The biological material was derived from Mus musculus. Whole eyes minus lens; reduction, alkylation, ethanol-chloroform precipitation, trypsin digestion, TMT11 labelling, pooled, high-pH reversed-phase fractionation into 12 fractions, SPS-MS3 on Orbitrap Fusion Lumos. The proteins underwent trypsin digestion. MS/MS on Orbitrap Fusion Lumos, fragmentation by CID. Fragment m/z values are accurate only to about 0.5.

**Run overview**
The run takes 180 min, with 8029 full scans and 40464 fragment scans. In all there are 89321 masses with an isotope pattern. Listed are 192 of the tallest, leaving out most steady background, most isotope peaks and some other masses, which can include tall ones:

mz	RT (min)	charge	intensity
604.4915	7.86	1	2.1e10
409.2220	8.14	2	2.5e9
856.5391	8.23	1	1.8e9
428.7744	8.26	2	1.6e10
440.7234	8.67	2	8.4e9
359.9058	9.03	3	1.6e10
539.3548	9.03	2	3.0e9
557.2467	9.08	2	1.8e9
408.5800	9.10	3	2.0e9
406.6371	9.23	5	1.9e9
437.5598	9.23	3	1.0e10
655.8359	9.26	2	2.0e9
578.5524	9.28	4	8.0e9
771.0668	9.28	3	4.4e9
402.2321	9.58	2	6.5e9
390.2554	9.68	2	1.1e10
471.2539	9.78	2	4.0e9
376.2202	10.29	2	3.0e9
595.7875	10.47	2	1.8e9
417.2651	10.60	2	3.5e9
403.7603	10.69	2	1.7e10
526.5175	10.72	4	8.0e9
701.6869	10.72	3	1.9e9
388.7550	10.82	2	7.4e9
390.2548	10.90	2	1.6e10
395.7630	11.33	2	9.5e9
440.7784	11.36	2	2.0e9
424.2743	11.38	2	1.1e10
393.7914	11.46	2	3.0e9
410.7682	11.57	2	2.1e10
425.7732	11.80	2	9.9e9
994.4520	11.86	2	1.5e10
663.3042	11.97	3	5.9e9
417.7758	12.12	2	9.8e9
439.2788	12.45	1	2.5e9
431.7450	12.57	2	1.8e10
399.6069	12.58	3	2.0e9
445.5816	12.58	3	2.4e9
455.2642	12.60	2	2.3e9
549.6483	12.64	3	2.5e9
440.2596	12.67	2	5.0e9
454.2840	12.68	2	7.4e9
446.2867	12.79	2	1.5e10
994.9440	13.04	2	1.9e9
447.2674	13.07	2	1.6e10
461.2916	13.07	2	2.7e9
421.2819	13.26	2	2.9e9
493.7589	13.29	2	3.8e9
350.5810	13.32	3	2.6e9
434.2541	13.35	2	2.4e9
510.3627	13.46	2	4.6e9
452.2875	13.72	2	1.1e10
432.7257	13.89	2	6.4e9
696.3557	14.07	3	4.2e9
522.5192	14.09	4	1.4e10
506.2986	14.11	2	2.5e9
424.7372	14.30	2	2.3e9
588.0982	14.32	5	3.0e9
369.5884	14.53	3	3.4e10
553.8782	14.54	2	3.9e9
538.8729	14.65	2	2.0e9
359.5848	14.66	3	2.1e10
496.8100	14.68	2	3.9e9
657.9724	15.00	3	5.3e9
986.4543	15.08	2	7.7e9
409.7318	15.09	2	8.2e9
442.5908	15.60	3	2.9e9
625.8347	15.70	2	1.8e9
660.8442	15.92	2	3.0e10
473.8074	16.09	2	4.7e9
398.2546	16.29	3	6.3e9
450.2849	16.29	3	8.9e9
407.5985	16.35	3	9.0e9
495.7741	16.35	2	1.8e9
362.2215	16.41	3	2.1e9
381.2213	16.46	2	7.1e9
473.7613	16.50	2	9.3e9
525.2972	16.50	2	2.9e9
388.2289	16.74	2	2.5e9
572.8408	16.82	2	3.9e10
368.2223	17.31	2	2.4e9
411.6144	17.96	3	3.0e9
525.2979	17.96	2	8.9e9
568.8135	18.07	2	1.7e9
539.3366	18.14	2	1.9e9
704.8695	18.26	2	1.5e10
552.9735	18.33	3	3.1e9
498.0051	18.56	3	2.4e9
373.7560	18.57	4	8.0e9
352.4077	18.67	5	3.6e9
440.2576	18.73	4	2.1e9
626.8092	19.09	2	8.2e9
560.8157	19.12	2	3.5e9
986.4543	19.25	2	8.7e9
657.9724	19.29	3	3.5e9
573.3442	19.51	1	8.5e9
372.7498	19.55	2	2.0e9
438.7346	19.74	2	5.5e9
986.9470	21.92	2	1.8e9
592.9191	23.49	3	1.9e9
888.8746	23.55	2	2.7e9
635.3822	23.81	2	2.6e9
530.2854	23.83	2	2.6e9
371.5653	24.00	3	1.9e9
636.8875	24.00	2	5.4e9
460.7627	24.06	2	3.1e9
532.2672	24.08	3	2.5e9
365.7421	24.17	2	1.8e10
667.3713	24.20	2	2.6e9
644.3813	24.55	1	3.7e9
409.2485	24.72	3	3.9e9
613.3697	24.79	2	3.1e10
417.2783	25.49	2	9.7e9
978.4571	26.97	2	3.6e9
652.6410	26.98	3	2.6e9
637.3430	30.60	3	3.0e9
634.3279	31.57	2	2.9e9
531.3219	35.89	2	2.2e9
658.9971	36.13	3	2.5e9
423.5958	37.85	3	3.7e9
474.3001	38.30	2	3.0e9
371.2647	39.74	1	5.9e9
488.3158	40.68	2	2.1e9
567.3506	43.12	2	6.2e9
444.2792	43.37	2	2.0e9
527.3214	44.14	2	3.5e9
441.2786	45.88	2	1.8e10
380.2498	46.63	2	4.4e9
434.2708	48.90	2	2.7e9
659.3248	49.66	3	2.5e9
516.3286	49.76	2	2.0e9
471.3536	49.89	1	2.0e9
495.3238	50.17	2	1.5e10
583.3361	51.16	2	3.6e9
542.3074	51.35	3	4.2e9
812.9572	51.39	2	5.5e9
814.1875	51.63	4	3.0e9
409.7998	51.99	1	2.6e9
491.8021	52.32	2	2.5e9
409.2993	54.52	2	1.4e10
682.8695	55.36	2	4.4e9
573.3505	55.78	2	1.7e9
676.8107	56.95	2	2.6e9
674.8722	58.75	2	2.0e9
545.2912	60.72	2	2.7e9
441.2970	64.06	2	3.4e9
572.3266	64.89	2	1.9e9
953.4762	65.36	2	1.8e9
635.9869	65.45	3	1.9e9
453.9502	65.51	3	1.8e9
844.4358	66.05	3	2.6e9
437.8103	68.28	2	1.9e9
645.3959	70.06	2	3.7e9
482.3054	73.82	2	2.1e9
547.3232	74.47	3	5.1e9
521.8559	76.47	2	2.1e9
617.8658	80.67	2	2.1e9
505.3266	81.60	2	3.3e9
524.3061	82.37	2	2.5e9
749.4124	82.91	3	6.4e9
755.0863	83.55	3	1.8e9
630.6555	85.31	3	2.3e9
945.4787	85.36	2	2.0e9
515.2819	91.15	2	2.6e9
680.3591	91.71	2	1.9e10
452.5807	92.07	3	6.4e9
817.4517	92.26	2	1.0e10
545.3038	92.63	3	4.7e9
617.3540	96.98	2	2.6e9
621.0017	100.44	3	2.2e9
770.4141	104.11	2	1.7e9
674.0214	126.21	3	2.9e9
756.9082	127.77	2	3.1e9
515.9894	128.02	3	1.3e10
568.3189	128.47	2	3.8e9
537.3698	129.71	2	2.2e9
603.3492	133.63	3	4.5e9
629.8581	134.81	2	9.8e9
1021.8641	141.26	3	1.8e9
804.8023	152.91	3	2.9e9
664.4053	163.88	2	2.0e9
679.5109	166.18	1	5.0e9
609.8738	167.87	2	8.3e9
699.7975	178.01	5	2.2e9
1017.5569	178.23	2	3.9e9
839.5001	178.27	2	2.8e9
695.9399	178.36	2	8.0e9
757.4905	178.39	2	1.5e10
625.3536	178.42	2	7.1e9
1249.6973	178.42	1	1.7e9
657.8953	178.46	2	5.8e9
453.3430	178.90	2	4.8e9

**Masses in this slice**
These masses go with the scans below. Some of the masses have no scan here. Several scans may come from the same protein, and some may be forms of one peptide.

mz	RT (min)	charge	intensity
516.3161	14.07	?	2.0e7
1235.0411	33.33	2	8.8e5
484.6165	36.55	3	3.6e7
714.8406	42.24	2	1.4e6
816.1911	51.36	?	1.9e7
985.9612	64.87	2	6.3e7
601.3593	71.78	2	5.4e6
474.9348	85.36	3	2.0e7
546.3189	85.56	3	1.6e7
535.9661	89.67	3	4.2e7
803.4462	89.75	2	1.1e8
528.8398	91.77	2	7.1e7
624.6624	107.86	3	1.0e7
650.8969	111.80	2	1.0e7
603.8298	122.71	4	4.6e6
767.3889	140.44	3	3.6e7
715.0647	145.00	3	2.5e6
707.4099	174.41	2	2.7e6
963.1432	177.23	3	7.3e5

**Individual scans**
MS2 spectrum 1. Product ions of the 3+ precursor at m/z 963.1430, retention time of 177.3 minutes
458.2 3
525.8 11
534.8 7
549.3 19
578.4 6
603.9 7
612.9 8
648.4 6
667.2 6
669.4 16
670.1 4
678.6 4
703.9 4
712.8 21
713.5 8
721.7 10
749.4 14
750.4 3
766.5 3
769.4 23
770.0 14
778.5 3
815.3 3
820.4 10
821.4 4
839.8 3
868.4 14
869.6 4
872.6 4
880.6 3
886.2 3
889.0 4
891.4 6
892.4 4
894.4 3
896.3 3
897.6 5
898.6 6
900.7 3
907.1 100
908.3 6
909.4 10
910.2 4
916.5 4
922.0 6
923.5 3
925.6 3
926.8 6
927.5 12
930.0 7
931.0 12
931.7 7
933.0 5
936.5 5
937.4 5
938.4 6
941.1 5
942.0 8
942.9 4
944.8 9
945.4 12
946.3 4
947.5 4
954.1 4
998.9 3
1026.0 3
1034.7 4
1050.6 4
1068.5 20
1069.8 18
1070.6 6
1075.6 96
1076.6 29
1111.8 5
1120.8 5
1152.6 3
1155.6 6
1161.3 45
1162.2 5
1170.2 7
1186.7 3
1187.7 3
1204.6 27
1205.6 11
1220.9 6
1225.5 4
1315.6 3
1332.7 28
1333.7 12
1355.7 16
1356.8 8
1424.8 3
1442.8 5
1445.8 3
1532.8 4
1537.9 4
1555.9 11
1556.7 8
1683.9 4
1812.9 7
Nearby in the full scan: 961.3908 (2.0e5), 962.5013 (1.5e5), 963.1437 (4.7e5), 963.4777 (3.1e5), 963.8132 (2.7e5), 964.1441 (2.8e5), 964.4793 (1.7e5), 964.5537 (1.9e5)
Peak identities: y5 (549.3); y6 (648.4); y7 (749.4); y8 (820.4); y9 (891.4); y11 (1075.6); y12 (1204.6); y13 (1332.7); y14 (1445.8); y15 (1532.8); b5 (868.4); b7 (1068.5); b8 (1155.6); b10 (1355.7); b11 (1442.8); b12 (1555.9); b12^2 (778.5); b13 (1683.9); b14 (1812.9); b14^2 (907.1); b17^2 (1034.7); b18^2 (1069.8); b20^2 (1170.2); y13-17 (1315.6); b7-18 (1050.6); b11-18 (1424.8); b12-18^2 (769.4); b20-18^2 (1161.3); a6 (927.5); y7+i (750.4); y8+i (821.4); b5+i (869.6); y9+i (892.4); y11+i (1076.6); y12+i (1205.6); y13+i (1333.7); b10+i (1356.8); b12+i (1556.7)
Call: (+229.16)-SQM(+15.99)EFSISSLSIQEPSAATVTSDAR
Reliability: 99%
Close rivals: none
Protein: Uncharacterized protein C1orf198 homolog (Q8C3W1)

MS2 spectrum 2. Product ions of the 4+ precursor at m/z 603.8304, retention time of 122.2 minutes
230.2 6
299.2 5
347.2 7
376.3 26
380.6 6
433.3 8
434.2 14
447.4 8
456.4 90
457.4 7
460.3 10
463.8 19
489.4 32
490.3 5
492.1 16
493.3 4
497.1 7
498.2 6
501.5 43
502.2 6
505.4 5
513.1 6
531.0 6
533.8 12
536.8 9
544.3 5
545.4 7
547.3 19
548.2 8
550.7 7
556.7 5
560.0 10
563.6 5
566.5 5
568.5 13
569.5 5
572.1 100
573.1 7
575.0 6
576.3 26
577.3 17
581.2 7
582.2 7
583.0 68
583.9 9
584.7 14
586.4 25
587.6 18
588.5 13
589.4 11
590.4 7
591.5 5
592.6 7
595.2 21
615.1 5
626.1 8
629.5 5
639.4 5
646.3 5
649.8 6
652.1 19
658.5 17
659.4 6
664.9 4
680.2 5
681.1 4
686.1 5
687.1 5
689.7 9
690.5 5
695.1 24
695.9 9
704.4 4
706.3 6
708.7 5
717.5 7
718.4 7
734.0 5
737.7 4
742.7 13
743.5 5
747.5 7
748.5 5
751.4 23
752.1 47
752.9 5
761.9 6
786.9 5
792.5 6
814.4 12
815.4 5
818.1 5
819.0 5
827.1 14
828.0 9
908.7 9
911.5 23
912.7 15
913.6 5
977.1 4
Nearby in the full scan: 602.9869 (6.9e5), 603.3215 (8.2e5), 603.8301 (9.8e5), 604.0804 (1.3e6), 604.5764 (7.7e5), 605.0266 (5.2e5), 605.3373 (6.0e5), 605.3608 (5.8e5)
Peak identities: y3 (347.2); y4 (460.3); y6 (717.5); y7 (814.4); y8 (911.5); y8^2 (456.4); y14^2 (827.1); y15^2 (908.7); b9^2 (695.1); b9^3 (463.8); b10^2 (751.4); b11^3 (533.8); b15^3 (689.7); b6^2 or b10^3 (501.5); y7+i (815.4); y8+i (912.7)
Call: (+229.16)-DH(+15.99)VYLQLHHLPPEQLATR
Reliability: 70%
Close rivals: none
Protein: Succinate dehydrogenase [ubiquinone] flavoprotein subunit, mitochondrial (Sdha, Q8K2B3), if the peptide is right

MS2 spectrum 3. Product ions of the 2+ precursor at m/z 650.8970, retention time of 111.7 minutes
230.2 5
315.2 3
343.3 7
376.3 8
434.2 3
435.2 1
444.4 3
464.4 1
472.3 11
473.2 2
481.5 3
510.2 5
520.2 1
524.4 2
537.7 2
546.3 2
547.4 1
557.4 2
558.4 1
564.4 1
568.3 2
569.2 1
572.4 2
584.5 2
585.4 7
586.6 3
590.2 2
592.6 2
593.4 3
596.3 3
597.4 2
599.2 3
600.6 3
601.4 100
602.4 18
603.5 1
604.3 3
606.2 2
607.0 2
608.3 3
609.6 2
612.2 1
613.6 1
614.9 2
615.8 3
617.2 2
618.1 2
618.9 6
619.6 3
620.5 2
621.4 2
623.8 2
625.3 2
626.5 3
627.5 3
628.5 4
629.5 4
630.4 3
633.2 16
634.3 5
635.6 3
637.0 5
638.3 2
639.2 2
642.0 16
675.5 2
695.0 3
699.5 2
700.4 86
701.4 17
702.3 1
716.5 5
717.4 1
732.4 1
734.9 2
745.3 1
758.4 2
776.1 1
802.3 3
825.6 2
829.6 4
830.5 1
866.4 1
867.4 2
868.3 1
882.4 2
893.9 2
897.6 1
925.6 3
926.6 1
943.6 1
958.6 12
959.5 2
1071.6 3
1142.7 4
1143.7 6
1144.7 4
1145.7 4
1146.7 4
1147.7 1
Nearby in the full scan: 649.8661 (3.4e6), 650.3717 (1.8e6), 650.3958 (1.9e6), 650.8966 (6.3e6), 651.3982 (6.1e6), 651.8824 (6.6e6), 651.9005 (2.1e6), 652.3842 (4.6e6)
Peak identities: none
Call: none found

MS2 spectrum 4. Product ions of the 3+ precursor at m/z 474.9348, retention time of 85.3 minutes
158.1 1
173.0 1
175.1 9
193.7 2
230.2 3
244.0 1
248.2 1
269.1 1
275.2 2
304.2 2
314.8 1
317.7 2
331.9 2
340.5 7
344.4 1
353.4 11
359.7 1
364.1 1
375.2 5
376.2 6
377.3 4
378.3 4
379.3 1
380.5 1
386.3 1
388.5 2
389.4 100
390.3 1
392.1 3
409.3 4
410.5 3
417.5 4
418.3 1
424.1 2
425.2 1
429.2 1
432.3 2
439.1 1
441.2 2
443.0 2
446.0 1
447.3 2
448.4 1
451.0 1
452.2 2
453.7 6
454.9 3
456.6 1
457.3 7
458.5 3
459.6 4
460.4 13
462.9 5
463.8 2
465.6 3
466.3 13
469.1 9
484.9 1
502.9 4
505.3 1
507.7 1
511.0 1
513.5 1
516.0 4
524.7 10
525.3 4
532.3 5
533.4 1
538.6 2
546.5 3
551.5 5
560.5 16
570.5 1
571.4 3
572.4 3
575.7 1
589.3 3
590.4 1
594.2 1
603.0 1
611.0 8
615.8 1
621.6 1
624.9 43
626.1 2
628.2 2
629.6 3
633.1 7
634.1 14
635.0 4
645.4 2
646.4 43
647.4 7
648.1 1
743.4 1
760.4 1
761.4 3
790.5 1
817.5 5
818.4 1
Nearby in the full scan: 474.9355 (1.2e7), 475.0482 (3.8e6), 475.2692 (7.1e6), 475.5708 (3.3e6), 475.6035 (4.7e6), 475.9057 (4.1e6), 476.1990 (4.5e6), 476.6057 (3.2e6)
Peak identities: y1 (175.1); y3 (375.2); y5 (589.3); y6 (646.4); y7 (761.4); b4^2 (389.4); b7^2 (524.7); b8^2 (560.5); b9^2 (624.9); b2-17 (532.3); precursor-18^3 (469.1); b2-17+i (533.4); y5+i (590.4); y6+i (647.4)
Call: (+229.16)-RYLDGLTAER
Reliability: 99%
Close rivals: none
Protein: Keratin, type II cytoskeletal 2 epidermal (KRT2, P35908, Homo sapiens) (or a close relative), a common contaminant

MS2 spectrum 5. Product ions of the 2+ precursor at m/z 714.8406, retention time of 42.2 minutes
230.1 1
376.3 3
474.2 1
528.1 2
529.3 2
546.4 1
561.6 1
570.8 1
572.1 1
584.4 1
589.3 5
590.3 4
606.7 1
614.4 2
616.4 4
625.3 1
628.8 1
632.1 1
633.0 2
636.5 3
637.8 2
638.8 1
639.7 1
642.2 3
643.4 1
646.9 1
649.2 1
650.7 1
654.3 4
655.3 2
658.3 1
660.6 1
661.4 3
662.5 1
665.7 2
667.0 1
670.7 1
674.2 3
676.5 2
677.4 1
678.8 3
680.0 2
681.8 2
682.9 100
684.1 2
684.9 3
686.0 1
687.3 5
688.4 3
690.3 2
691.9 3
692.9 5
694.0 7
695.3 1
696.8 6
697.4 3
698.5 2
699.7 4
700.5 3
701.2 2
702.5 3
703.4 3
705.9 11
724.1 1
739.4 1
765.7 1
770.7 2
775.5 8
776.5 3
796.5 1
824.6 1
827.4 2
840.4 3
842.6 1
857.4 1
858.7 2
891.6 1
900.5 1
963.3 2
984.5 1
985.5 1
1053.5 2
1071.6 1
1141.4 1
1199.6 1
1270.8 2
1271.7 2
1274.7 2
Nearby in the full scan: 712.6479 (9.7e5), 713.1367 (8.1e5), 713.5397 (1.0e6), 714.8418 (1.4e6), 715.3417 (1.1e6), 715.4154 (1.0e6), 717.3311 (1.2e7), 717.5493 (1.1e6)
Peak identities: y1 (376.3); y3 (654.3); y5 (840.4); b3 (589.3); b5 (775.5); b7 (1053.5); precursor-18^2 (705.9); y3+i (655.3); b5+i (776.5)
Call: (+229.16)-DEDADM(+15.99)MK(+229.16)
Reliability: 50%
Close rivals: (+229.16)-DEDADMM(+15.99)K(+229.16) 35%
Protein: Splicing factor C9orf78 homolog (Q3TQI7)

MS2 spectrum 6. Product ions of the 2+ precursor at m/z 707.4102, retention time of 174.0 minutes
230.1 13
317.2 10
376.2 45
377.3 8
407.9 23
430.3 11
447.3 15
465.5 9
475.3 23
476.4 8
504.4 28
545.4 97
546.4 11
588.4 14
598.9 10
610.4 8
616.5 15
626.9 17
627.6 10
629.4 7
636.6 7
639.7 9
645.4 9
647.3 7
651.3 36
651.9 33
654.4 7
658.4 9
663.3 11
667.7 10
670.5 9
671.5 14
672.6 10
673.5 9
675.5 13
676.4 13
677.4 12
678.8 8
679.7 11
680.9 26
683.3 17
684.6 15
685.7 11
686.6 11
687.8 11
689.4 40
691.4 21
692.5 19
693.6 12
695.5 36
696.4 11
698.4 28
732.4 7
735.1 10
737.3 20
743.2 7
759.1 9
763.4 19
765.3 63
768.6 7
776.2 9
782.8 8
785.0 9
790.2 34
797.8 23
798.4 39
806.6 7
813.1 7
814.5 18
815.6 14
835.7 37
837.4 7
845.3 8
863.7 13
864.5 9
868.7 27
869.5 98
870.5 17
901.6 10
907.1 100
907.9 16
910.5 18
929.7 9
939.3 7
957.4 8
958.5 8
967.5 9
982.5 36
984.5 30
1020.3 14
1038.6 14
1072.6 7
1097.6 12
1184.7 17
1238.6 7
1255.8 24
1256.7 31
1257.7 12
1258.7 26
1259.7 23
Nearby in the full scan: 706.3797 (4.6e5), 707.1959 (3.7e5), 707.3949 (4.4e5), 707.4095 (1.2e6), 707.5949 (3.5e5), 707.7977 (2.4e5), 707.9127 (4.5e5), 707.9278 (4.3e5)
Peak identities: y1 (376.2); y2 (447.3); y3 (504.4); y4 (651.3); y5 (798.4); y6 (869.5); y7 (984.5); y8 (1097.6); b1 (317.2); b2 (430.3); b3 (545.4); b4 (616.5); b5 (763.4); b6 (910.5); b7 (967.5); b8 (1038.6); precursor-18^2 (698.4); y1+i (377.3); b3+i (546.4); y6+i (870.5)
Call: (+229.16)-SIDAFFGAK(+229.16)
Reliability: 99%
Close rivals: none
Protein: Ribonuclease H2 subunit B (Rnaseh2b, Q80ZV0)

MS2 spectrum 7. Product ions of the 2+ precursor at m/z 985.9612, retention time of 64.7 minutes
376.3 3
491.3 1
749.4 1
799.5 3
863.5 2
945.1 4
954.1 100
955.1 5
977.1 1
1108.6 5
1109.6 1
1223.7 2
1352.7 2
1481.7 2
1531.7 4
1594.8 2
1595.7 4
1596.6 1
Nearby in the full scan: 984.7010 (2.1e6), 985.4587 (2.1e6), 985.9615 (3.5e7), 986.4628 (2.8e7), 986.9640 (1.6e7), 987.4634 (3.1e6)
Peak identities: y1 (376.3); y2 (491.3); y4 (749.4); y7 (1108.6); y9 (1352.7); y10 (1481.7); y11 (1594.8); b5 (863.5); b11 (1595.7); y7+i (1109.6); b11+i (1596.6)
Call: (+229.16)-M(+15.99)IEEDTEEEEDK(+229.16)
Reliability: 90%
Close rivals: none
Protein: Complexin-3 (Cplx3, Q8R1B5)

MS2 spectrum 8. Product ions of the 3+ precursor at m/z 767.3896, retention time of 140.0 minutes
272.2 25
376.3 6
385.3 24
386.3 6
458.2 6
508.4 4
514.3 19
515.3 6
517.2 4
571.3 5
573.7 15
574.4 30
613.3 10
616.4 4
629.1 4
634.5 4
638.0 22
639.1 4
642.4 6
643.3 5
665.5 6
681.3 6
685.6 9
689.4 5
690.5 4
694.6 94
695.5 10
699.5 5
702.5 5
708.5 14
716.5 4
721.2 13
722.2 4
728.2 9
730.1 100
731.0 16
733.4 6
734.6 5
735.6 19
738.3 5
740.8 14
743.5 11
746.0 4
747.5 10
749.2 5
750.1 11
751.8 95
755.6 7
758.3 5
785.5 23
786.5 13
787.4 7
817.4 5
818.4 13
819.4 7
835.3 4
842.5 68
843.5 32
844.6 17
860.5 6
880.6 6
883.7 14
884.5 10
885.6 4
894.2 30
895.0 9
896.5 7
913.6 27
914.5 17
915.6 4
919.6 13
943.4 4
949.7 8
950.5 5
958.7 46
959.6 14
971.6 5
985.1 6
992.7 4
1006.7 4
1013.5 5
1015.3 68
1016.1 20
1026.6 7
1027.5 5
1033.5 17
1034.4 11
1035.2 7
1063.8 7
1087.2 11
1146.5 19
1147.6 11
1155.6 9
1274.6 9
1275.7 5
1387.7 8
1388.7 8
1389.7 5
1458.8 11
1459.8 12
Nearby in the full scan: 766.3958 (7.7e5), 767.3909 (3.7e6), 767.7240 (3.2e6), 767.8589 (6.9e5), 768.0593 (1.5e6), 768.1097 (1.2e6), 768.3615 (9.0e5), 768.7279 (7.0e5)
Peak identities: y2 (272.2); y3 (385.3); y4 (514.3); y5 (613.3); y7 (785.5); y8 (842.5); y9 (913.6); y10 (1026.6); y12^2 (634.5); b3 (574.4); b4 (689.4); b5 (818.4); b7 (1033.5); b8 (1146.5); b9 (1274.6); b9^2 (638.0); b10 (1387.7); b10^2 (694.6); b11 (1458.8); b11^2 (730.1); b15^2 (894.2); b16^2 (958.7); b17^2 (1015.3); y9-17 (896.5); b16-18^2 (949.7); y3+i (386.3); y4+i (515.3); y7+i (786.5); b5+i (819.4); y8+i (843.5); y10+i (1027.5); b7+i (1034.4); b8+i (1147.6); b9+i (1275.7); b10+i (1388.7); b11+i (1459.8)
Call: (+229.16)-NETDESQIQLAGGDVELPR
Reliability: 99%
Close rivals: none
Protein: Complexin-3 (Cplx3, Q8R1B5)

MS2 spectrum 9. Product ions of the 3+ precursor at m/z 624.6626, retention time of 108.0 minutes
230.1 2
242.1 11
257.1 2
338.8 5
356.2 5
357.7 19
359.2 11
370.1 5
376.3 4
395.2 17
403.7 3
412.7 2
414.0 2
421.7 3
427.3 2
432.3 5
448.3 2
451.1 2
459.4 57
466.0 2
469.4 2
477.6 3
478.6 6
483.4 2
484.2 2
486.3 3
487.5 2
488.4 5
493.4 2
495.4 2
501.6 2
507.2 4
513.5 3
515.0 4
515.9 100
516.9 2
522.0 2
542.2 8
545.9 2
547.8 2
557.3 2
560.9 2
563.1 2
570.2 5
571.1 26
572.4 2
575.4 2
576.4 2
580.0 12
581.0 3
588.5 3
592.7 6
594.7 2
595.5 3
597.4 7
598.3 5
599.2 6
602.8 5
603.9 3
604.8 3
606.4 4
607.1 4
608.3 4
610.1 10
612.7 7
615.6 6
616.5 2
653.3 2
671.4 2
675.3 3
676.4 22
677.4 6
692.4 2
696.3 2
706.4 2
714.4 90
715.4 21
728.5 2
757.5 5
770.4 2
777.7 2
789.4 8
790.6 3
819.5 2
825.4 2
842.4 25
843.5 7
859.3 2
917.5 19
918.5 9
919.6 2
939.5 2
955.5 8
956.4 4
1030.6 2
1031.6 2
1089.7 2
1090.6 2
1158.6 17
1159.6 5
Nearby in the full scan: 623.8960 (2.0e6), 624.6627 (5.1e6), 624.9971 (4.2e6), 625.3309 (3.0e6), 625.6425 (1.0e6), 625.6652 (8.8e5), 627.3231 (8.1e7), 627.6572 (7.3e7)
Peak identities: y3 (359.2); y4 (488.4); y6 (714.4); y6^2 (357.7); y7 (842.4); y7^2 (421.7); y8 (955.5); y9^2 (542.2); b2 (432.3); b4 (676.4); b5 (789.4); b5^2 (395.2); b6 (917.5); b6^2 (459.4); b7 (1030.6); b7^2 (515.9); b8 (1158.6); b8^2 (580.0); b11^2 (757.5); b4+i (677.4); y6+i (715.4); b5+i (790.6); y7+i (843.5); b6+i (918.5); y8+i (956.4); b7+i (1031.6); b8+i (1159.6)
Call: (+229.16)-TTPM(+15.99)LQLQPEEPSR
Reliability: 99%
Close rivals: none
Protein: Laminin subunit alpha-5 (Lama5, Q61001)

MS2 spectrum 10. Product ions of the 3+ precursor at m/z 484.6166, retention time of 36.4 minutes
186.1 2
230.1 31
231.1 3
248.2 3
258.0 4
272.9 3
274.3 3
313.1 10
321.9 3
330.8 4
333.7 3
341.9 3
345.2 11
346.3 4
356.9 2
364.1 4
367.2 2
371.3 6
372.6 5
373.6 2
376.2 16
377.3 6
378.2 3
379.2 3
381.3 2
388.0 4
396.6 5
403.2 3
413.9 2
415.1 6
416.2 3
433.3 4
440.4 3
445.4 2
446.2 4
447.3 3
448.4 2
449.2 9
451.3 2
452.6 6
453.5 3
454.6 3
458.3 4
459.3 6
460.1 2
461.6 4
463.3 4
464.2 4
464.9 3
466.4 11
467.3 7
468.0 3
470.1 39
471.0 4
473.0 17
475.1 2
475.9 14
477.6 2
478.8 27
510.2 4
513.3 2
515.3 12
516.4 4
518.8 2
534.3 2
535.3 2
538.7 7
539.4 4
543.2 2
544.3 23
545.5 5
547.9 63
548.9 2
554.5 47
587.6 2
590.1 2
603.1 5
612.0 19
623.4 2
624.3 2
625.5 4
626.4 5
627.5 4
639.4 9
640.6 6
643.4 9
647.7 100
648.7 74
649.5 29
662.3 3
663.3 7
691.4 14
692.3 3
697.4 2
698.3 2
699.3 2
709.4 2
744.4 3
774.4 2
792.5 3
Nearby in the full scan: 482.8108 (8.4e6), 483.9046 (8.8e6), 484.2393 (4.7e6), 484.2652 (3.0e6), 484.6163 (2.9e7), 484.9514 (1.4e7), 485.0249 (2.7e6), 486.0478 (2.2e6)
Peak identities: y1 (376.2); y7^2 (554.5); b1 (345.2); b3 (544.3); b4 (691.4); b5 (792.5); y2-17 (515.3); y3-17 (643.4); precursor-18^3 (478.8); b3+i (545.5); b4+i (692.3)
Call: (+229.16)-DAQFTQRK(+229.16)
Reliability: 99%
Close rivals: none
Protein: Complexin-3 (Cplx3, Q8R1B5)

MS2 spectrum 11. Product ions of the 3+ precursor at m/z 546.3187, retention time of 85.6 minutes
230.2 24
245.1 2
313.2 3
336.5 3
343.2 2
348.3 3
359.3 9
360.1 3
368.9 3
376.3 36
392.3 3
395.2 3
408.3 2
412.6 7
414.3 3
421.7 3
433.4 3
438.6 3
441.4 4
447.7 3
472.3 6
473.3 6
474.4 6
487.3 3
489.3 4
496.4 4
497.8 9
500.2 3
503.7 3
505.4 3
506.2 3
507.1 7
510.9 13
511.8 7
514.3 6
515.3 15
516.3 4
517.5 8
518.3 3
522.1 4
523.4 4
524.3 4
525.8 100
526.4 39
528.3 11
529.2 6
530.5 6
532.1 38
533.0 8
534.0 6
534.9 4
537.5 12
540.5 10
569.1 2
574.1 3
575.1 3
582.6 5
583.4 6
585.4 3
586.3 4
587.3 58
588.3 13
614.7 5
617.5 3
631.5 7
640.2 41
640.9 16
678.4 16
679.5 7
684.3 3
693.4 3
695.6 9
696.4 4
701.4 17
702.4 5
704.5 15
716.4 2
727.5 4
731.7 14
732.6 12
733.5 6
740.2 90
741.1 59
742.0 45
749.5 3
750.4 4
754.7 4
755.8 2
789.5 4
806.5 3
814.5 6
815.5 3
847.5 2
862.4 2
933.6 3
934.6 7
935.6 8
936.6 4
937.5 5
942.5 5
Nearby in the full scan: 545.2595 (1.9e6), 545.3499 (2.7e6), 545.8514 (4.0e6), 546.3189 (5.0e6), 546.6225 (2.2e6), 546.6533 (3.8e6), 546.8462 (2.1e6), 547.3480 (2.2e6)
Peak identities: y1 (376.3); y3 (695.6); y6^2 (525.8); y8^2 (640.2); b1 (359.3); b2 (472.3); b3 (587.3); b4 (701.4); b5 (814.5); b6 (942.5); y2-17 (515.3); y3-17 (678.4); precursor-18^3 (540.5); y2-17+i (516.3); b3+i (588.3); y3-17+i (679.5); y3+i (696.4); b4+i (702.4); b5+i (815.5)
Call: (+229.16)-ELDNLQYRK(+229.16)
Reliability: 99%
Close rivals: none
Protein: Serine/threonine-protein kinase TAO3 (Taok3, Q8BYC6) (or a close relative)

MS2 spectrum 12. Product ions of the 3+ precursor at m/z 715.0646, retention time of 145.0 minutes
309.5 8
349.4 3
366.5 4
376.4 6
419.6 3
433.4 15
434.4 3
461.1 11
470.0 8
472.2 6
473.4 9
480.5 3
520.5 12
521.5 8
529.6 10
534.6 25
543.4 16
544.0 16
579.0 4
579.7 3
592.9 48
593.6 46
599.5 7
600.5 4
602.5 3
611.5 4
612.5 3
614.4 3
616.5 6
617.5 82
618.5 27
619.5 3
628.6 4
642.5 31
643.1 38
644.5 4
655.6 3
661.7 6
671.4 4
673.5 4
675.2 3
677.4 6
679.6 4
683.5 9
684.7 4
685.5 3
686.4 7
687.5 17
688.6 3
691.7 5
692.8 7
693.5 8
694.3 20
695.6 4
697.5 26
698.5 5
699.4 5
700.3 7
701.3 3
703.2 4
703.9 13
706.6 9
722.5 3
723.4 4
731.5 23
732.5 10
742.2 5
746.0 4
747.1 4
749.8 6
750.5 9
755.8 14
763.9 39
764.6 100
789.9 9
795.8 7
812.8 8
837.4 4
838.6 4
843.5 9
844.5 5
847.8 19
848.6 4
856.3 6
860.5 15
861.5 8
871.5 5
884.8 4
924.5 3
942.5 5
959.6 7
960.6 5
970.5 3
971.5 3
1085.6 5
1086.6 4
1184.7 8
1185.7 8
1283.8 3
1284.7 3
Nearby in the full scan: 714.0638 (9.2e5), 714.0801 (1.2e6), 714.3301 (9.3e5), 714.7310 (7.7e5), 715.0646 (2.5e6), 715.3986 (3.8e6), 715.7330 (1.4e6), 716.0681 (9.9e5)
Peak identities: y1 (376.4); y2 (433.4); y3 (520.5); y4 (617.5); y5 (731.5); y6 (860.5); y7 (959.6); y7^2 (480.5); b4 (722.5); b6^2 (470.0); b7 (1085.6); b7^2 (543.4); b8 (1184.7); b8^2 (592.9); b9 (1283.8); b9^2 (642.5); b11^2 (763.9); y6-17 (843.5); b7-18^2 (534.6); y2+i (434.4); y4+i (618.5); y5+i (732.5); y6-17+i (844.5); y6+i (861.5); y7+i (960.6); b7+i (1086.6)
Call: (+229.16)-EHIIDTFVVENPSGK(+229.16)
Reliability: 99%
Close rivals: none
Protein: Glycylpeptide N-tetradecanoyltransferase 2 (Nmt2, O70311)

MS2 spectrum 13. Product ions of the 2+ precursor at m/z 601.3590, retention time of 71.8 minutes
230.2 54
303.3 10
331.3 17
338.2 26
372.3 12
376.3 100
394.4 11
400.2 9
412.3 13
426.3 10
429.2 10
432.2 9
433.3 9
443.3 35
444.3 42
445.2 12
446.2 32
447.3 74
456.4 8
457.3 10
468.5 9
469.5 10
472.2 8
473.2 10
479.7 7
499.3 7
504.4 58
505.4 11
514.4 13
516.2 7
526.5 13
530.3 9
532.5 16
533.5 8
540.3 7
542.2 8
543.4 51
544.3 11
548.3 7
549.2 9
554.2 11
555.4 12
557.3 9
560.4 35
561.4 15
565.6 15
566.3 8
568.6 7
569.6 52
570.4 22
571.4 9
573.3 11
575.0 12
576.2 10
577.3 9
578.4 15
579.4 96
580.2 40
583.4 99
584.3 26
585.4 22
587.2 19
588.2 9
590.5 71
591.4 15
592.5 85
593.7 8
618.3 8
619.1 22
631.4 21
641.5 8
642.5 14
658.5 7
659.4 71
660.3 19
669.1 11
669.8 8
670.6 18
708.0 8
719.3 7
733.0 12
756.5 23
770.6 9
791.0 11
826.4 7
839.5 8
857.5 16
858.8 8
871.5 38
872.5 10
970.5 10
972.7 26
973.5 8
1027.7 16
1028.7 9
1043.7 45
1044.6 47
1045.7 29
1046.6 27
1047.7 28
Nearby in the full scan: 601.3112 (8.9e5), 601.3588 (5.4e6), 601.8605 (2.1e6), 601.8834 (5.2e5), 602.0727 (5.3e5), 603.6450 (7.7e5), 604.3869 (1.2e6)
Peak identities: y4 (446.2); y5 (543.4); y6 (642.5); y7 (770.6); y8 (871.5); b1 (331.3); b2 (432.2); b3 (560.4); b4 (659.4); b5 (756.5); b6 (857.5); b7 (970.5); b8 (1027.7); y4-17 (429.2); b3-18 (542.2); b6-18 (839.5); a1 (303.3); precursor-18^2 (592.5); y5+i (544.3); b3+i (561.4); b4+i (660.3); y8+i (872.5); b8+i (1028.7)
Call: (+229.16)-TTQVPTLGR
Reliability: 99%
Close rivals: none
Protein: Laminin subunit alpha-5 (Lama5, Q61001)

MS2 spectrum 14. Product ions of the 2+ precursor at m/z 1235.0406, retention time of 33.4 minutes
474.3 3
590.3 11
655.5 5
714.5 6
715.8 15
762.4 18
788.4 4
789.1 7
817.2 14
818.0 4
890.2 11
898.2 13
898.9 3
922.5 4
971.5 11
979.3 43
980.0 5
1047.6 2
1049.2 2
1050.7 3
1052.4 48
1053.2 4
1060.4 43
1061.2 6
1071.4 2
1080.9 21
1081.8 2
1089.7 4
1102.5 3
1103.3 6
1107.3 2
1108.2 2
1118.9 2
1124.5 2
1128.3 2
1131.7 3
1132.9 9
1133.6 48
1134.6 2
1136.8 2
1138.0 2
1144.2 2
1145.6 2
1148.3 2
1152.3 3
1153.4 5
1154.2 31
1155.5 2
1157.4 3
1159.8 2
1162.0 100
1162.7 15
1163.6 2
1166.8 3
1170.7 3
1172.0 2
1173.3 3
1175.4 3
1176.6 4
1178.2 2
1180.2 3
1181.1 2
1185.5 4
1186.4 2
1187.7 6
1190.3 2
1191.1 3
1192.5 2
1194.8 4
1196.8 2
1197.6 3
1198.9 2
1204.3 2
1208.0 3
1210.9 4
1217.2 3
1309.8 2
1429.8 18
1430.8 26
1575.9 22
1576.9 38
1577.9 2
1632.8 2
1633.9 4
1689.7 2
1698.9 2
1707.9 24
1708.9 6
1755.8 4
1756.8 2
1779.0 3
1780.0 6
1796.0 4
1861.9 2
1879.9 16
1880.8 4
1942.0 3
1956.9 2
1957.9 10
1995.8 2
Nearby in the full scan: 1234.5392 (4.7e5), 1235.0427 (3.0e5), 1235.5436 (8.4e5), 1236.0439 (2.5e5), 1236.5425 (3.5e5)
Peak identities: y7 (714.5); y12 (1131.7); y20 (1707.9); y22 (1879.9); b4 (590.3); b6 (762.4); b19 (1755.8); y19-18 (1632.8); y20-18 (1689.7); y22-18 (1861.9); b12-18 (1176.6); y20+i (1708.9); b19+i (1756.8); y22+i (1880.8)
Call: (+229.16)-GGMDGDGSGSGSGSGSGSEGPVANTR
Reliability: 90%
Close rivals: none
Protein: PHD finger protein 3 (Phf3, B2RQG2)

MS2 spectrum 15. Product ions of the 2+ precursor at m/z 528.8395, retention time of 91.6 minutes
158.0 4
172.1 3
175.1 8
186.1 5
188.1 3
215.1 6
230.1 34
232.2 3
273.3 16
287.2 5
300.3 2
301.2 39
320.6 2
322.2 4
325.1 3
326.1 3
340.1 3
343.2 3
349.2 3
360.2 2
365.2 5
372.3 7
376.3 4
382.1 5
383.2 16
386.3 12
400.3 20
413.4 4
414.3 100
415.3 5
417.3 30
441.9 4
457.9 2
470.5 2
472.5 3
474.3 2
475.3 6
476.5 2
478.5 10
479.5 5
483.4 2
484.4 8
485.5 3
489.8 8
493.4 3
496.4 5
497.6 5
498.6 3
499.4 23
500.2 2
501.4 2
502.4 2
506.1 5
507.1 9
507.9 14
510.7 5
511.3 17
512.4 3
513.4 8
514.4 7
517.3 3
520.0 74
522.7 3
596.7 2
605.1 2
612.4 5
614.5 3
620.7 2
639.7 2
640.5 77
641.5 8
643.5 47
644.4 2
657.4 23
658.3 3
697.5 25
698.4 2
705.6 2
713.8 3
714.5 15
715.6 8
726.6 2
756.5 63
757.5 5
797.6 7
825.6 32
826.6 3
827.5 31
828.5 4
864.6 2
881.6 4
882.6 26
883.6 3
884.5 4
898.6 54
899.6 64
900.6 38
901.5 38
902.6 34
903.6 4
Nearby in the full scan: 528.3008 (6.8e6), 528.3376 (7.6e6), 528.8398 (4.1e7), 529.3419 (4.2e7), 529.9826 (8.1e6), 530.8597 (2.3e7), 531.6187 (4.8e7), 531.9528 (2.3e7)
Peak identities: y1 (175.1); y2 (232.2); y3 (360.2); y4 (417.3); y6 (643.5); y7 (756.5); b1 (301.2); b2 (414.3); b4 (640.5); b5 (697.5); b6 (825.6); b7 (882.6); y2-17 (215.1); y3-17 (343.2); y4-17 (400.3); b7-18 (864.6); a1 (273.3); a2 (386.3); a3 (499.4); precursor-18^2 (520.0); b2+i (415.3); b4+i (641.5); y6+i (644.4); b5+i (698.4); y7+i (757.5); b6+i (826.6); b7+i (883.6)
Call: (+229.16)-ALLIGQGR
Reliability: 98%
Close rivals: none
Protein: Insulin-like growth factor-binding protein 6 (Igfbp6, P47880)

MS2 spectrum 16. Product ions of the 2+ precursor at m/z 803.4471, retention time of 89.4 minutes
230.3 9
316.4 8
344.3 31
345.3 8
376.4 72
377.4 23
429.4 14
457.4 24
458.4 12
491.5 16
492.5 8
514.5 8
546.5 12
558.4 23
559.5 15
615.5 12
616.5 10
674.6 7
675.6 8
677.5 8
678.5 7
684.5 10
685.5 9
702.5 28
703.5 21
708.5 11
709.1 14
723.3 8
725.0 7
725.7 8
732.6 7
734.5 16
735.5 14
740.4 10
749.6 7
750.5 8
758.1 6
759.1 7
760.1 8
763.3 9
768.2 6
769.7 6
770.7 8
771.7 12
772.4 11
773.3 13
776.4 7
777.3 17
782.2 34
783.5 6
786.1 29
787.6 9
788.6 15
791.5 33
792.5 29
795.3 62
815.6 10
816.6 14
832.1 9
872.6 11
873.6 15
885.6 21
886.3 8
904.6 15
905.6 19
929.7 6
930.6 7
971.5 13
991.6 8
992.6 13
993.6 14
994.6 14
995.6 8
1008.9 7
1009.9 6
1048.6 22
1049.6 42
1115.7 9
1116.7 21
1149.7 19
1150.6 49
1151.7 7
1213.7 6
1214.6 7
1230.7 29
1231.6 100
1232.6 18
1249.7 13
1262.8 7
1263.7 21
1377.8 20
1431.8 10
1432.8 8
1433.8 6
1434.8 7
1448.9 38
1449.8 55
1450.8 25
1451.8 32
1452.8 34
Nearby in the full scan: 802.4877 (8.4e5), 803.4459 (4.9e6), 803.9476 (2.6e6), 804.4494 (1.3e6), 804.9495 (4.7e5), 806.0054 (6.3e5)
Peak identities: y1 (376.4); y2 (491.5); y4 (677.5); y5 (734.5); y6 (791.5); y7 (904.6); y8 (991.6); y9 (1048.6); y10 (1149.7); y11 (1262.8); b1 (344.3); b2 (457.4); b3 (558.4); b4 (615.5); b5 (702.5); b6 (815.6); b7 (872.6); b8 (929.7); b10 (1115.7); b11 (1230.7); b5-18 (684.5); b11-17 (1213.7); a1 (316.4); a2 (429.4); a5 (674.6); a6 (787.6); y1+i (377.4)
Call: (+229.16)-NLTGSLGGGEDK(+229.16)
Reliability: 99%
Close rivals: none
Protein: Complexin-3 (Cplx3, Q8R1B5)

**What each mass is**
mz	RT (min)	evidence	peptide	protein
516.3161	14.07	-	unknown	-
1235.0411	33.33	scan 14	(+229.16)-GGMDGDGSGSGSGSGSGSEGPVANTR	Phf3
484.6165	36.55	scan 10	(+229.16)-DAQFTQRK(+229.16)	Cplx3
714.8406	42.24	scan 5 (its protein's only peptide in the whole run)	(+229.16)-DEDADM(+15.99)MK(+229.16) (site uncertain)	Splicing factor C9orf78 homolog (Q3TQI7) (rests on one peptide)
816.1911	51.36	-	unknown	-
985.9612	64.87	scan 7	(+229.16)-M(+15.99)IEEDTEEEEDK(+229.16)	Cplx3
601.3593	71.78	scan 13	(+229.16)-TTQVPTLGR	Lama5
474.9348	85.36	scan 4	(+229.16)-RYLDGLTAER	KRT2 of Homo sapiens (or a close relative), a contaminant
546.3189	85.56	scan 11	(+229.16)-ELDNLQYRK(+229.16)	Taok3 (or a close relative)
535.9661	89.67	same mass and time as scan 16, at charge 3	(+229.16)-NLTGSLGGGEDK(+229.16)	Cplx3
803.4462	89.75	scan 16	(+229.16)-NLTGSLGGGEDK(+229.16)	Cplx3
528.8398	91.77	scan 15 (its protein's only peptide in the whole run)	(+229.16)-ALLIGQGR	Igfbp6 (rests on one peptide)
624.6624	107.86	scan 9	(+229.16)-TTPM(+15.99)LQLQPEEPSR	Lama5
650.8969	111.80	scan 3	unknown	-
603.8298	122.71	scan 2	(+229.16)-DH(+15.99)VYLQLHHLPPEQLATR (uncertain)	Sdha, if the peptide is right
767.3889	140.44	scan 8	(+229.16)-NETDESQIQLAGGDVELPR	Cplx3
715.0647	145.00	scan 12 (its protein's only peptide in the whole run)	(+229.16)-EHIIDTFVVENPSGK(+229.16)	Nmt2 (rests on one peptide)
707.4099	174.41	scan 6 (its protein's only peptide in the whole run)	(+229.16)-SIDAFFGAK(+229.16)	Rnaseh2b (rests on one peptide)
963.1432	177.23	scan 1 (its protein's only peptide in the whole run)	(+229.16)-SQM(+15.99)EFSISSLSIQEPSAATVTSDAR	Uncharacterized protein C1orf198 homolog (Q8C3W1) (rests on one peptide)

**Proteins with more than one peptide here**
- Scans 7, 8, 10 and 16: 4 peptides of Complexin-3 (Cplx3, Q8R1B5). These scans cover residues 15-26, 59-66, 85-103 and 108-119 of its 158 residues.
- Scans 9 and 13: 2 peptides of Laminin subunit alpha-5 (Lama5, Q61001). These scans cover residues 1295-1303 and 3234-3247 of its 3718 residues.